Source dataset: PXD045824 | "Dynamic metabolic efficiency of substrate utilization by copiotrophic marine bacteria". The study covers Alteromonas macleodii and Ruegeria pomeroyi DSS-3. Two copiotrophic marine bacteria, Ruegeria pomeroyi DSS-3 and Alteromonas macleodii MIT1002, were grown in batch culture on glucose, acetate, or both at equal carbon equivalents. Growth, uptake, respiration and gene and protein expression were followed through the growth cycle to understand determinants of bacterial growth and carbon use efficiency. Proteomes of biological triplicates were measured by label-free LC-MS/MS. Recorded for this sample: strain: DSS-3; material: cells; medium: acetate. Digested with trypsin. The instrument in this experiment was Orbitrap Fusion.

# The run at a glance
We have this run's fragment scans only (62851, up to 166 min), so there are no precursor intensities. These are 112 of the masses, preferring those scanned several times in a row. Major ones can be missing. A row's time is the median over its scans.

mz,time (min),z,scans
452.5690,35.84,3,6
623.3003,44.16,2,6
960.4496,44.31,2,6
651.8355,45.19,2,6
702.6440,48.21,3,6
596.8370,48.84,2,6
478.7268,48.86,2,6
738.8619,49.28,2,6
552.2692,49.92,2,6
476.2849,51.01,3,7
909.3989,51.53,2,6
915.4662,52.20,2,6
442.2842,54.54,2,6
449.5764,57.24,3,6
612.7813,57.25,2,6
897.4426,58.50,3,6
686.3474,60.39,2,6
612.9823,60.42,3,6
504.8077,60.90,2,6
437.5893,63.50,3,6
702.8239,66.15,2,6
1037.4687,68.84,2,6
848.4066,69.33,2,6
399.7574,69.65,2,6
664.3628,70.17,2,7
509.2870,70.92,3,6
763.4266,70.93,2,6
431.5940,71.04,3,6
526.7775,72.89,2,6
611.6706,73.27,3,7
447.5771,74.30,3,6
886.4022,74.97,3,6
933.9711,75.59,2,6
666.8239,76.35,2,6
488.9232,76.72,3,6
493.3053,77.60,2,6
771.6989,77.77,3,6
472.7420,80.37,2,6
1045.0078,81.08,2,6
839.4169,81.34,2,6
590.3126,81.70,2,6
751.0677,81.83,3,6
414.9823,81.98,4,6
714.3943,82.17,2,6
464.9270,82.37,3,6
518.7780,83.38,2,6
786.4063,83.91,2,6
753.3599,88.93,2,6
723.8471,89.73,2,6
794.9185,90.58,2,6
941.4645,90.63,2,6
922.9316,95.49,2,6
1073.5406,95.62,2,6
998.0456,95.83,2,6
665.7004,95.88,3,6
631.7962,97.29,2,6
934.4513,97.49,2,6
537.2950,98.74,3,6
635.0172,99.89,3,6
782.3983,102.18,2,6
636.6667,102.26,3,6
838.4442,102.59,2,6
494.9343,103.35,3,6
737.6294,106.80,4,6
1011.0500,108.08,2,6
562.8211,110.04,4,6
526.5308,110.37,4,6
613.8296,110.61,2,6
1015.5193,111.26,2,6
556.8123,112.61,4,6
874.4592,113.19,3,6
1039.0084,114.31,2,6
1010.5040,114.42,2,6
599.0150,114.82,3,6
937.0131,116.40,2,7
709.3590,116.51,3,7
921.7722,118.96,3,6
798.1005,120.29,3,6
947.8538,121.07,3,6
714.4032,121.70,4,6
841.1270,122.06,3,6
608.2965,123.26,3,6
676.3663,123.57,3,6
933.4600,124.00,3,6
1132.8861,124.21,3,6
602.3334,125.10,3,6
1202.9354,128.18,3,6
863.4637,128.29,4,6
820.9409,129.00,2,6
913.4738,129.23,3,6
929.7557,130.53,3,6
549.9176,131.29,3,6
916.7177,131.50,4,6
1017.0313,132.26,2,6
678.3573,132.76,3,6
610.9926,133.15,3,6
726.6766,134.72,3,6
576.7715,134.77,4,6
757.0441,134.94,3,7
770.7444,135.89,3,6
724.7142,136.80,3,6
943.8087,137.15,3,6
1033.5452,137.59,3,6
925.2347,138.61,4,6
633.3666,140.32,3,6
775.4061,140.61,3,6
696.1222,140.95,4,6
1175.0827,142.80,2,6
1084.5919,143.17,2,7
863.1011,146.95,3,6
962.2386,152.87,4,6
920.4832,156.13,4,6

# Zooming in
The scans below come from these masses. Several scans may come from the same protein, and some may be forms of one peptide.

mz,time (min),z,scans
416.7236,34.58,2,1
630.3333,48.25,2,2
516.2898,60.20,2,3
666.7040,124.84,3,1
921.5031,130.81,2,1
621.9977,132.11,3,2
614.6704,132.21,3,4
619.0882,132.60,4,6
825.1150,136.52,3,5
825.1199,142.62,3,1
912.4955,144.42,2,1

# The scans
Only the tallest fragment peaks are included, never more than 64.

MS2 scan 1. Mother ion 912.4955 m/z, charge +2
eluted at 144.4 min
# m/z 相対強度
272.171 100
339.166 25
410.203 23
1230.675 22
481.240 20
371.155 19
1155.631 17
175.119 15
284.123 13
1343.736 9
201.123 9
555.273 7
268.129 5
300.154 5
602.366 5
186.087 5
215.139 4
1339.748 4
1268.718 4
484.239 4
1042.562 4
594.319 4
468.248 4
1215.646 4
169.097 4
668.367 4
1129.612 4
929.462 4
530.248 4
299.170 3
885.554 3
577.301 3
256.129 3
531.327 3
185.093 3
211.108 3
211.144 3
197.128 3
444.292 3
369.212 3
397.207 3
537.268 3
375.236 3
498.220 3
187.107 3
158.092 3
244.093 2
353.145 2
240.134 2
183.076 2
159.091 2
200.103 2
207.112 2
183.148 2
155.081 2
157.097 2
Candidate: LD(-18.01)GAAAITEDALVASGLVR (confidence 0.85); or something unlisted (confidence 0.15)
Matched peaks: y1-NH3 (158.092) | y1 (175.119) | internal-GAA (200.103) | b2 (211.108) | a3 (240.134) | b3 (268.129) | internal-DAL (300.154) | b4 (339.166) | b5 (410.203) | y4 (444.292) | b6 (481.240) | y5 (531.327) | b7 (594.319) | y6 (602.366) | y9 (885.554) | y11 (1129.612) | y12 (1230.675) | y13 (1343.736)

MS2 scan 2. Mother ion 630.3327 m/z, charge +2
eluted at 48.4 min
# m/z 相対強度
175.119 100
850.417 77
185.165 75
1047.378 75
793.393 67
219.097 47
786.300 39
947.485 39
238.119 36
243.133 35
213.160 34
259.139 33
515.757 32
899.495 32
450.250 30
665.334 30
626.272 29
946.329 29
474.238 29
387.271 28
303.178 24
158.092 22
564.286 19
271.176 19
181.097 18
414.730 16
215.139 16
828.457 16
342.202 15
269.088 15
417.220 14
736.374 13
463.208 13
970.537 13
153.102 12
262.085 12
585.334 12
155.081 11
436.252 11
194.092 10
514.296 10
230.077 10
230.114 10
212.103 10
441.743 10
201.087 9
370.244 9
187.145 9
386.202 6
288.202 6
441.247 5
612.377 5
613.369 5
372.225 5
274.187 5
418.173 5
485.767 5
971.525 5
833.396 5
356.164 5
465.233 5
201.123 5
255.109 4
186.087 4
Candidate: AGGSLKVTNAAAAE (confidence 0.99)
Matched peaks: a3 (158.092) | b3 (186.087) | y2-H2O (201.087) | y2 (219.097) | b4-H2O (255.109) | b5 (386.202) | b9^2+ (414.730) | b10-H2O^2+ (441.247) | b10-NH3^2+ (441.743) | b10^2+ (450.250) | b11^2+ (485.767) | b6 (514.296) | b7 (613.369) | b9 (828.457) | b10 (899.495) | b11 (970.537)

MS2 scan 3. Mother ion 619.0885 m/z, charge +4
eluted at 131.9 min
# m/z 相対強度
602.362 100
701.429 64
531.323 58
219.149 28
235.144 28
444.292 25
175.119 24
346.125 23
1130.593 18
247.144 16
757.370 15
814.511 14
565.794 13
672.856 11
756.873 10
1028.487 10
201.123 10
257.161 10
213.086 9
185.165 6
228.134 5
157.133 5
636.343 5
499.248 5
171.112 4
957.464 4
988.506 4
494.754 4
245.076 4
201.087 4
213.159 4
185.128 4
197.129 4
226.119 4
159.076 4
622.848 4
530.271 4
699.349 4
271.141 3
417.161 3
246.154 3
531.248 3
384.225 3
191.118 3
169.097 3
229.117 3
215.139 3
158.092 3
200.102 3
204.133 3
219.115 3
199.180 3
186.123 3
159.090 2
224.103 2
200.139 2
Against scan 1, this peptide measures about 649.35 Da heavier. The peaks in common include that scan's y1, y4, y5 and y6. Shifted by that mass: that scan's b4 to 988.506 (b10 here), b6 to 1130.593 (b12 here).
Candidate: FVEAGKLDGAAAITEDALVASGLVR (confidence 0.90)
Matched peaks: internal-AI-CO (157.133) | y1-NH3 (158.092) | internal-AS (159.076) | internal-VA (171.112) | y1 (175.119) | internal-AI (185.128) | internal-LV-CO (185.165) | internal-GK (186.123) | internal-IT-H2O (197.129) | internal-GAA (200.102) | internal-EA (201.087) | internal-VE-CO (201.123) | internal-LV (213.159) | internal-IT (215.139) | a2 (219.149) | internal-VE (229.117) | internal-ED (245.076) | b2 (247.144) | y2-NH3 (257.161) | internal-GAAA (271.141) | internal-TED (346.125) | internal-TEDA (417.161) | y4 (444.292) | b10^2+ (494.754) | b11^2+ (530.271) | y5 (531.323) | b12^2+ (565.794) | y6 (602.362) | b14^2+ (672.856) | y7 (701.429) | y8 (814.511) | b10 (988.506) | b12 (1130.593)

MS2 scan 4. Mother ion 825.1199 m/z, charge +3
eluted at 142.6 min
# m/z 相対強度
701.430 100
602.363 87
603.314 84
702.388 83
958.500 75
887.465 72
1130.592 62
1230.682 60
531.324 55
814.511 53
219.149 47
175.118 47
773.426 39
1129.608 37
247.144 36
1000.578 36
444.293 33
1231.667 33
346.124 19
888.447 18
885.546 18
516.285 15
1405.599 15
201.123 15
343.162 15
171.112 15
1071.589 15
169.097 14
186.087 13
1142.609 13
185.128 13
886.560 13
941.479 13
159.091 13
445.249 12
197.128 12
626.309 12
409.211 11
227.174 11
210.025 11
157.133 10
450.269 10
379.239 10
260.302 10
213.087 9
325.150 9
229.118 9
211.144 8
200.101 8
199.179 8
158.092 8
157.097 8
Same neutral mass as scan 3, in a different charge state, but 11 min later. Recurring here: scan 3's b2, b12, y1, y4, y5, y6, y7 and y8.
Candidate: FVEAGKLDGAAAITEDALVASGLVR (confidence 0.90)
Matched peaks: internal-AI-CO (157.133) | y1-NH3 (158.092) | internal-VA (171.112) | y1 (175.118) | internal-AI (185.128) | internal-GAA (200.101) | internal-VE-CO (201.123) | a2 (219.149) | internal-VE (229.118) | b2 (247.144) | internal-TED (346.124) | y4 (444.293) | y5 (531.324) | y6 (602.363) | y7 (701.430) | y8 (814.511) | y9 (885.546) | y10 (1000.578) | y11 (1129.608) | b12 (1130.592) | y12 (1230.682)

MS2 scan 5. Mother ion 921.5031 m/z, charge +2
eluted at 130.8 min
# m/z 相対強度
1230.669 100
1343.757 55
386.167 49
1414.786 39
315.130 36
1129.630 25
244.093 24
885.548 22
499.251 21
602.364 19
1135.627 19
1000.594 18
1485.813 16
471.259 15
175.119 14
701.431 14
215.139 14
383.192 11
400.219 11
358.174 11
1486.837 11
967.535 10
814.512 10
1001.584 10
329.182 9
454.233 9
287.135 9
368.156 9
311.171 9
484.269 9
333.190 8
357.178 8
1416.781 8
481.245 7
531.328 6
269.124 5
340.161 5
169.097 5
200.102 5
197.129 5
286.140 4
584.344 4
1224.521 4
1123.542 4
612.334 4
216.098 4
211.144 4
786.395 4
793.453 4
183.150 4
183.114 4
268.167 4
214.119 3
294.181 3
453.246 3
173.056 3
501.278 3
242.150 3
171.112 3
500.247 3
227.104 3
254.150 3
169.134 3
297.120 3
Compared with scan 1, this peptide measures about 18.02 Da heavier. Shared peaks include that scan's y1, y5, y6, y9, y11, y12 and y13. Shifted by that mass: that scan's b3 to 286.140, b4 to 357.178, b6 to 499.251, b7 to 612.334.
Candidate: LDGAAAITEDALVASGLVR (confidence 0.99)
Matched peaks: internal-VA (171.112) | internal-DG (173.056) | y1 (175.119) | internal-IT-H2O (197.129) | internal-GAA (200.102) | internal-AAA (214.119) | internal-IT (215.139) | internal-ASG (216.098) | internal-DGA (244.093) | b3 (286.140) | internal-DGAA (315.130) | a4 (329.182) | b4 (357.178) | a6 (471.259) | b6-H2O (481.245) | b6 (499.251) | y5 (531.328) | y6-H2O (584.344) | y6 (602.364) | b7 (612.334) | y7 (701.431) | y8 (814.512) | y9 (885.548) | y10 (1000.594) | y11 (1129.630) | y12 (1230.669) | y13 (1343.757) | y14 (1414.786) | y15 (1485.813)

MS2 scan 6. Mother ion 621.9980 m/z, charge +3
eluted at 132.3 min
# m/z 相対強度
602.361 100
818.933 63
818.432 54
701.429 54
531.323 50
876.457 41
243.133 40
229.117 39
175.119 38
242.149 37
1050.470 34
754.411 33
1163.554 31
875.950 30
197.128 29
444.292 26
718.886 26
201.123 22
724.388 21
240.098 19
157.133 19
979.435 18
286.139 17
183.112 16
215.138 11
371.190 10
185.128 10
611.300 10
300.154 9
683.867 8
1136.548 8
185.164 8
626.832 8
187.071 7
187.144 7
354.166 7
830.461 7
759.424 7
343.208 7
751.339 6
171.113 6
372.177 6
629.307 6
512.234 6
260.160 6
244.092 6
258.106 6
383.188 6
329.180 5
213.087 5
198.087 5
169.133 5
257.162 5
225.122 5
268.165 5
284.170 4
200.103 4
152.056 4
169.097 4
Against scan 5, the neutral mass is about 21.98 Da heavier. Shared peaks include that scan's b3, y1, y5, y6 and y7.
Candidate: LDGAAAITEDALVASGLVR + a sodium ion in place of a proton (+21.982 Da) (site open) (confidence 0.90)
Matched peaks: internal-AI-CO (157.133) | internal-VA (171.113) | y1 (175.119) | internal-AI (185.128) | internal-DA (187.071) | internal-IT-CO (187.144) | internal-IT-H2O (197.128) | internal-GAA (200.103) | a2 (201.123) | internal-IT (215.138) | b2 (229.117) | internal-DGA (244.092) | y2-NH3 (257.162) | b3 (286.139) | internal-DAL (300.154) | internal-ASGL (329.180) | y4 (444.292) | y5 (531.323) | y6 (602.361) | y12^2+ (626.832) | y7 (701.429) | y14^2+ (718.886) | y15^2+ (754.411) | y17^2+ (818.432) | y17^2+ isotope (818.933) | y18^2+ (875.950) | y18^2+ isotope (876.457) | b10 (979.435) | b11 (1050.470) | b12 (1163.554)

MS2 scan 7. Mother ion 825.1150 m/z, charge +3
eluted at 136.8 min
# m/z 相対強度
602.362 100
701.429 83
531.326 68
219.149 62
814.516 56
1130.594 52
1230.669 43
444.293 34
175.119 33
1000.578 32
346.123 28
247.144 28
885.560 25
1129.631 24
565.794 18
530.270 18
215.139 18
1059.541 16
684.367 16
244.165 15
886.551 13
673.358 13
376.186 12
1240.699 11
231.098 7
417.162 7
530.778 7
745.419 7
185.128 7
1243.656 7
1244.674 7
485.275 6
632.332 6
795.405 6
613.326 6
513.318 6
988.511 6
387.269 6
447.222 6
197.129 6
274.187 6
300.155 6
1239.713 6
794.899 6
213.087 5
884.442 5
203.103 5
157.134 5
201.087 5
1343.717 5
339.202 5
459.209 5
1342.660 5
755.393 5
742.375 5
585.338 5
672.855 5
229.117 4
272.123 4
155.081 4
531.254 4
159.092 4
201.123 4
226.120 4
The same neutral mass as scan 3, in a different charge state, but 5 min later. The peaks in common include that scan's b12^2+, b14^2+, y1, y4, y5, y6, y7 and y8.
Candidate: FVEAGKLDGAAAITEDALVASGLVR (confidence 0.99)
Matched peaks: internal-AI-CO (157.134) | y1 (175.119) | internal-AI (185.128) | internal-IT-H2O (197.129) | internal-EA (201.087) | internal-VE-CO (201.123) | internal-TE-CO (203.103) | internal-TE-H2O (213.087) | internal-IT (215.139) | a2 (219.149) | internal-VE (229.117) | internal-TE (231.098) | b2 (247.144) | y2 (274.187) | internal-VEA (300.155) | internal-TED (346.123) | b3 (376.186) | y3 (387.269) | internal-TEDA (417.162) | y4 (444.293) | b4 (447.222) | internal-ITED (459.209) | y5-H2O (513.318) | b11^2+ (530.270) | y5 (531.326) | b12^2+ (565.794) | y6-NH3 (585.338) | y6 (602.362) | b13-H2O^2+ (613.326) | b6 (632.332) | b14^2+ (672.855) | y7 (701.429) | b7 (745.419) | b16^2+ (794.899) | b16^2+ isotope (795.405) | y8 (814.516) | y9 (885.560) | b10 (988.511) | y10 (1000.578) | b11 (1059.541) | y11 (1129.631) | b12 (1130.594) | y12 (1230.669) | b13 (1243.656)

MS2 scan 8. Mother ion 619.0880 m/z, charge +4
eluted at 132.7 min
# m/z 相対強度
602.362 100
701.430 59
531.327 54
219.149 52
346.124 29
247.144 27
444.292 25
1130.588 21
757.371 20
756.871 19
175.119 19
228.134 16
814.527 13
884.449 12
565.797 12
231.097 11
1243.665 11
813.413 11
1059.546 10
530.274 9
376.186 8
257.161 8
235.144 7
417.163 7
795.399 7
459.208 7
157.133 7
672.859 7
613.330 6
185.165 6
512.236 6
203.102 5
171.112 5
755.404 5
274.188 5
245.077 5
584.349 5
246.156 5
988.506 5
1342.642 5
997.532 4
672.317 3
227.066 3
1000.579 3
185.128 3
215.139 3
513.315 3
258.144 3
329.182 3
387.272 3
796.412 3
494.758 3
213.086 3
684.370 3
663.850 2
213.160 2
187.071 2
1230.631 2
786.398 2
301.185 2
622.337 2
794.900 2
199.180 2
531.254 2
Same neutral mass as scan 7, at another charge, but 4 min earlier. Recurring here: that scan's y1, y2, y3, y4, y5, y6, y7 and y10.
Candidate: FVEAGKLDGAAAITEDALVASGLVR (confidence 0.99)
Matched peaks: internal-AI-CO (157.133) | internal-VA (171.112) | y1 (175.119) | internal-AI (185.128) | internal-LV-CO (185.165) | internal-DA (187.071) | internal-TE-CO (203.102) | internal-TE-H2O (213.086) | internal-LV (213.160) | internal-IT (215.139) | a2 (219.149) | internal-ED-H2O (227.066) | internal-TE (231.097) | internal-ED (245.077) | b2 (247.144) | y2-NH3 (257.161) | internal-VAS (258.144) | y2 (274.188) | internal-ASGL (329.182) | internal-TED (346.124) | b3 (376.186) | y3 (387.272) | internal-TEDA (417.163) | y4 (444.292) | internal-ITED (459.208) | b10^2+ (494.758) | y5-H2O (513.315) | b11^2+ (530.274) | y5 (531.327) | b12^2+ (565.797) | y6-H2O (584.349) | y6 (602.362) | b13-H2O^2+ (613.330) | b13^2+ (622.337) | b14-H2O^2+ (663.850) | b14^2+ (672.859) | y7 (701.430) | b16^2+ (794.900) | b10 (988.506) | y10 (1000.579) | b11 (1059.546) | b12 (1130.588) | b13 (1243.665)

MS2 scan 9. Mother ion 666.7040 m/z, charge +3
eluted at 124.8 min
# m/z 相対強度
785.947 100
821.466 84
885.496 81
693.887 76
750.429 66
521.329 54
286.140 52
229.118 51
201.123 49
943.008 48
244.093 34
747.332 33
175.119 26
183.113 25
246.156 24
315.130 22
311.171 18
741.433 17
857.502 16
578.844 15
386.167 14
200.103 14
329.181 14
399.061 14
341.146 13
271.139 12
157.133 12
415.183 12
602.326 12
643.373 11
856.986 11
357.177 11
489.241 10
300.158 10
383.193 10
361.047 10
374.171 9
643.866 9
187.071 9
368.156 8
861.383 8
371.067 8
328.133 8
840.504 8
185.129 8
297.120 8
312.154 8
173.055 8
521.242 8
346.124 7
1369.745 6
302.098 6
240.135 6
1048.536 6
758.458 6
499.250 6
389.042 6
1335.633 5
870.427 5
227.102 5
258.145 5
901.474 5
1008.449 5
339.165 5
Compared with scan 5, the neutral mass is about 156.10 Da heavier. The peaks in common include scan 5's b3, b4, b6 and y1. Moved by the same mass: that scan's y6 to 758.458 (y7 here).
Candidate: LDGAAAITEDALVASGLVRR (confidence 0.99)
Matched peaks: internal-AI-CO (157.133) | internal-DG (173.055) | y1 (175.119) | internal-AI (185.129) | internal-DA (187.071) | internal-GAA (200.103) | a2 (201.123) | b2 (229.118) | internal-DGA (244.093) | a3 (258.145) | internal-GAAA (271.139) | b3 (286.140) | internal-DGAA (315.130) | a4 (329.181) | b4-H2O (339.165) | internal-TED (346.124) | b4 (357.177) | b6 (499.250) | y10^2+ (521.329) | y11^2+ (578.844) | y13^2+ (693.887) | y7-NH3 (741.433) | y14^2+ (750.429) | y7 (758.458) | y15^2+ (785.947) | y16^2+ (821.466) | y8-NH3 (840.504) | y17^2+ (856.986) | y18^2+ (885.496) | y19^2+ (943.008) | y13-NH3 (1369.745)

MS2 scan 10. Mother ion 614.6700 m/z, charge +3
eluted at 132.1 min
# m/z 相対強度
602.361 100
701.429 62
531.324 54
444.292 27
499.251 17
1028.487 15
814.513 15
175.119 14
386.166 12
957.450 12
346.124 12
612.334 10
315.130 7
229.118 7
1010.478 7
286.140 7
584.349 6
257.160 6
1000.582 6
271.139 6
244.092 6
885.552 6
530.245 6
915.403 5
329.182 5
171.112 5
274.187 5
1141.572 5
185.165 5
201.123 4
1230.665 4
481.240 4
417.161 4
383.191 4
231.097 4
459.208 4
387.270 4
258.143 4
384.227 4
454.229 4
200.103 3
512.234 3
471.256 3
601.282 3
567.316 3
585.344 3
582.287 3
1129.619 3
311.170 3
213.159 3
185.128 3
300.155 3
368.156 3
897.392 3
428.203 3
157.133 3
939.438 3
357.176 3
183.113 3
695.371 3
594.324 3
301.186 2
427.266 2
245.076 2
Same neutral mass as scan 5, in a different charge state. Shared peaks include that scan's y5, y6, y7, y8, y9, y10, y11 and y12.
Candidate: LDGAAAITEDALVASGLVR (confidence 0.99)
Matched peaks: internal-AI-CO (157.133) | internal-VA (171.112) | y1 (175.119) | internal-AI (185.128) | internal-LV-CO (185.165) | internal-GAA (200.103) | a2 (201.123) | internal-LV (213.159) | b2 (229.118) | internal-TE (231.097) | internal-DGA (244.092) | internal-ED (245.076) | y2-NH3 (257.160) | a3 (258.143) | internal-GAAA (271.139) | y2 (274.187) | b3 (286.140) | internal-DAL (300.155) | internal-DGAA (315.130) | a4 (329.182) | internal-TED (346.124) | b4 (357.176) | y3 (387.270) | internal-TEDA (417.161) | y4-NH3 (427.266) | y4 (444.292) | internal-ITED (459.208) | a6 (471.256) | b6-H2O (481.240) | b6 (499.251) | y5 (531.324) | y6-H2O (584.349) | b7-H2O (594.324) | y6 (602.361) | b7 (612.334) | b8-H2O (695.371) | y7 (701.429) | y8 (814.513) | y9 (885.552) | b10-H2O (939.438) | b10 (957.450) | y10 (1000.582) | b11-H2O (1010.478) | b11 (1028.487) | y11 (1129.619) | b12 (1141.572) | y12 (1230.665)

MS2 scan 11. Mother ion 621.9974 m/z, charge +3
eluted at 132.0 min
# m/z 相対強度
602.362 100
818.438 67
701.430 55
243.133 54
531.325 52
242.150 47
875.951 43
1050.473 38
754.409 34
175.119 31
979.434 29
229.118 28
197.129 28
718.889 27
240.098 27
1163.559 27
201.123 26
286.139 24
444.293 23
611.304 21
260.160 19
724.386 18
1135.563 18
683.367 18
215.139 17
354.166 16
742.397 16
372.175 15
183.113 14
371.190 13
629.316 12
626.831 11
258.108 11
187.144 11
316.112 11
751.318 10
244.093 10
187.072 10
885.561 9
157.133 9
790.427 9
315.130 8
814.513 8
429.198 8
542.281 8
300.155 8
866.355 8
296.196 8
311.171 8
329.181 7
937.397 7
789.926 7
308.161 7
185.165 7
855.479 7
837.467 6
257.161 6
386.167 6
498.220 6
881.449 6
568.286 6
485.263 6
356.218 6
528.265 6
Same precursor as scan 6 and at about the same time. The peaks in common include that scan's y5, y6, y7, y12^2+, y14^2+, y15^2+, y17^2+ and y18^2+.
Candidate: LDGAAAITEDALVASGLVR plus a sodium ion in place of a proton (+21.982 Da), site not determined (confidence 0.90)
Matched peaks: y1 (175.119) | internal-DA (187.072) | internal-IT-CO (187.144) | internal-IT-H2O (197.129) | a2 (201.123) | internal-IT (215.139) | b2 (229.118) | internal-DGA (244.093) | y2-NH3 (257.161) | b3 (286.139) | internal-DAL (300.155) | internal-DGAA (315.130) | internal-ASGL (329.181) | y4 (444.293) | y5 (531.325) | y6 (602.362) | y12^2+ (626.831) | y13^2+ (683.367) | y7 (701.430) | y14^2+ (718.889) | y15^2+ (754.409) | y16^2+ (789.926) | y16^2+ isotope (790.427) | y8 (814.513) | y17^2+ (818.438) | y18^2+ (875.951) | b10 (979.434) | b11 (1050.473) | a12 (1135.563) | b12 (1163.559)

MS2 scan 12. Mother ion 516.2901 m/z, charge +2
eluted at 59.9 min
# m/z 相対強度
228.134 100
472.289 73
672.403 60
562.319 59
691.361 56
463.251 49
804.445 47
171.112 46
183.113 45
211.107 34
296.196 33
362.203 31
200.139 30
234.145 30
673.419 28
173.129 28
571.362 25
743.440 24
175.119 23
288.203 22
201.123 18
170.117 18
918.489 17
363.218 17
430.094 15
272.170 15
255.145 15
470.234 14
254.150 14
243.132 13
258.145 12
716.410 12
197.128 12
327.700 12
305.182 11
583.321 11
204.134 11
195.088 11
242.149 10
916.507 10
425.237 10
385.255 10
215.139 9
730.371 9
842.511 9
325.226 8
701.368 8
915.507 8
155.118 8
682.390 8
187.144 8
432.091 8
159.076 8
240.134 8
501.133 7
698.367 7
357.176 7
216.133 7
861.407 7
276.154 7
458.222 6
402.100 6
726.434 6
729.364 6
Candidate: LNIEVTGASK (confidence 0.99)
Matched peaks: a2 (200.139) | b2-NH3 (211.107) | y2-H2O (216.133) | b2 (228.134) | y2 (234.145) | internal-VTG-H2O (240.134) | internal-VTG (258.145) | y3 (305.182) | internal-NIE (357.176) | y4 (362.203) | y5 (463.251) | y6 (562.319) | y7 (691.361) | y8 (804.445) | y9 (918.489)

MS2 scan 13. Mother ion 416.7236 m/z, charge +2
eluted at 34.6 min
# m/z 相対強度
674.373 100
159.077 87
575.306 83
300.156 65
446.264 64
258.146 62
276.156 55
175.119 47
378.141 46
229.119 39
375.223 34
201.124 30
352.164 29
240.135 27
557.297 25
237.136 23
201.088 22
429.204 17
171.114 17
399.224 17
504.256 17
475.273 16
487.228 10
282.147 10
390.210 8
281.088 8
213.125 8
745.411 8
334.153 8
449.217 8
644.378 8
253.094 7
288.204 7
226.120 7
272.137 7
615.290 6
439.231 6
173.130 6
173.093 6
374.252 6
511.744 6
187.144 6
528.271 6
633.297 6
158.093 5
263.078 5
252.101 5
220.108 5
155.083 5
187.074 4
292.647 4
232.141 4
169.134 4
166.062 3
Candidate: SAVEAVEK (confidence 0.99)
Matched peaks: b2 (159.077) | internal-AV (171.114) | internal-EA-CO (173.093) | internal-EA (201.088) | internal-VE-CO (201.124) | internal-VE (229.119) | b3-H2O (240.135) | b3 (258.146) | y2 (276.156) | internal-AVE-H2O (282.147) | internal-AVE (300.156) | y3 (375.223) | internal-VEAV (399.224) | y4 (446.264) | b6 (557.297) | y5 (575.306) | y6 (674.373) | y7 (745.411)
Likely also present: VHDPYENTNR [z=3] - y1 (175.119) | b2 (237.136) | b3 (352.164) | y3 (390.210) | b4 (449.217) | y4 (504.256) | y5 (633.297)

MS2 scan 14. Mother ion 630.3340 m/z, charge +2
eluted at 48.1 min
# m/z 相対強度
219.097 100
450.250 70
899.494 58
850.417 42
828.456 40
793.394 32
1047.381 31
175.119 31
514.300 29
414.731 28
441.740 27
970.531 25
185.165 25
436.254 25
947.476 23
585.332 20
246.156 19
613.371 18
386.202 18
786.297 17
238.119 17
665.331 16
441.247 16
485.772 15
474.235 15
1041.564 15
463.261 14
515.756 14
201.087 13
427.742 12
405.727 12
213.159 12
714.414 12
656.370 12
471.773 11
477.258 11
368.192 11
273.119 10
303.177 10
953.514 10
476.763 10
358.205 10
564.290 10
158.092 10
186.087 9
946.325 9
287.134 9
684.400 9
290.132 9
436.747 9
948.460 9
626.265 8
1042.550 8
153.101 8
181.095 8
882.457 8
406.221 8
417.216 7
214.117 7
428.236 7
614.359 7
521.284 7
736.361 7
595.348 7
Same precursor as scan 2 and at about the same time. Shared peaks include scan 2's b7, b9, b9^2+, b10, b10^2+, b11, b11^2+ and y2.
Candidate: AGGSLKVTNAAAAE (confidence 0.99)
Matched peaks: a3 (158.092) | b3 (186.087) | y2-H2O (201.087) | internal-AAA (214.117) | y2 (219.097) | b4 (273.119) | internal-TNA (287.134) | y3 (290.132) | a5 (358.205) | b5-H2O (368.192) | b5 (386.202) | b9-H2O^2+ (405.727) | b9-NH3^2+ (406.221) | b9^2+ (414.731) | b10-H2O^2+ (441.247) | b10-NH3^2+ (441.740) | b10^2+ (450.250) | b11-H2O^2+ (476.763) | b11-NH3^2+ (477.258) | b11^2+ (485.772) | b6 (514.300) | b12^2+ (521.284) | b7 (613.371) | b8 (714.414) | b9 (828.456) | b10 (899.494) | b11 (970.531) | b12 (1041.564)

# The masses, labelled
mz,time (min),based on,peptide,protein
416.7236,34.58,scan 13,SAVEAVEK,rplO
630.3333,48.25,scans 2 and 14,AGGSLKVTNAAAAE,rplO
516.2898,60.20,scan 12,LNIEVTGASK,rplO
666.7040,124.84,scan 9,LDGAAAITEDALVASGLVRR,rplO
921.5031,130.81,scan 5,LDGAAAITEDALVASGLVR,rplO
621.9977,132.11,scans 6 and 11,LDGAAAITEDALVASGLVR with a sodium ion in place of a proton (+21.982 Da); the site is not settled,rplO
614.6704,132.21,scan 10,LDGAAAITEDALVASGLVR,rplO
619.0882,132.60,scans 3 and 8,FVEAGKLDGAAAITEDALVASGLVR,rplO
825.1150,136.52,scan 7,FVEAGKLDGAAAITEDALVASGLVR,rplO
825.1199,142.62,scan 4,FVEAGKLDGAAAITEDALVASGLVR,rplO
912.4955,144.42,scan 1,LD(-18.01)GAAAITEDALVASGLVR,rplO

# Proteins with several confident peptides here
- Scans 1, 2, 3, 4, 5, 6, 7, 8, 9, 10, 11, 12, 13 and 14: 6 peptides of Large ribosomal subunit protein uL15 (rplO, Q5LW38). These scans cover residues 84-109 and 126-157 of its 157 residues.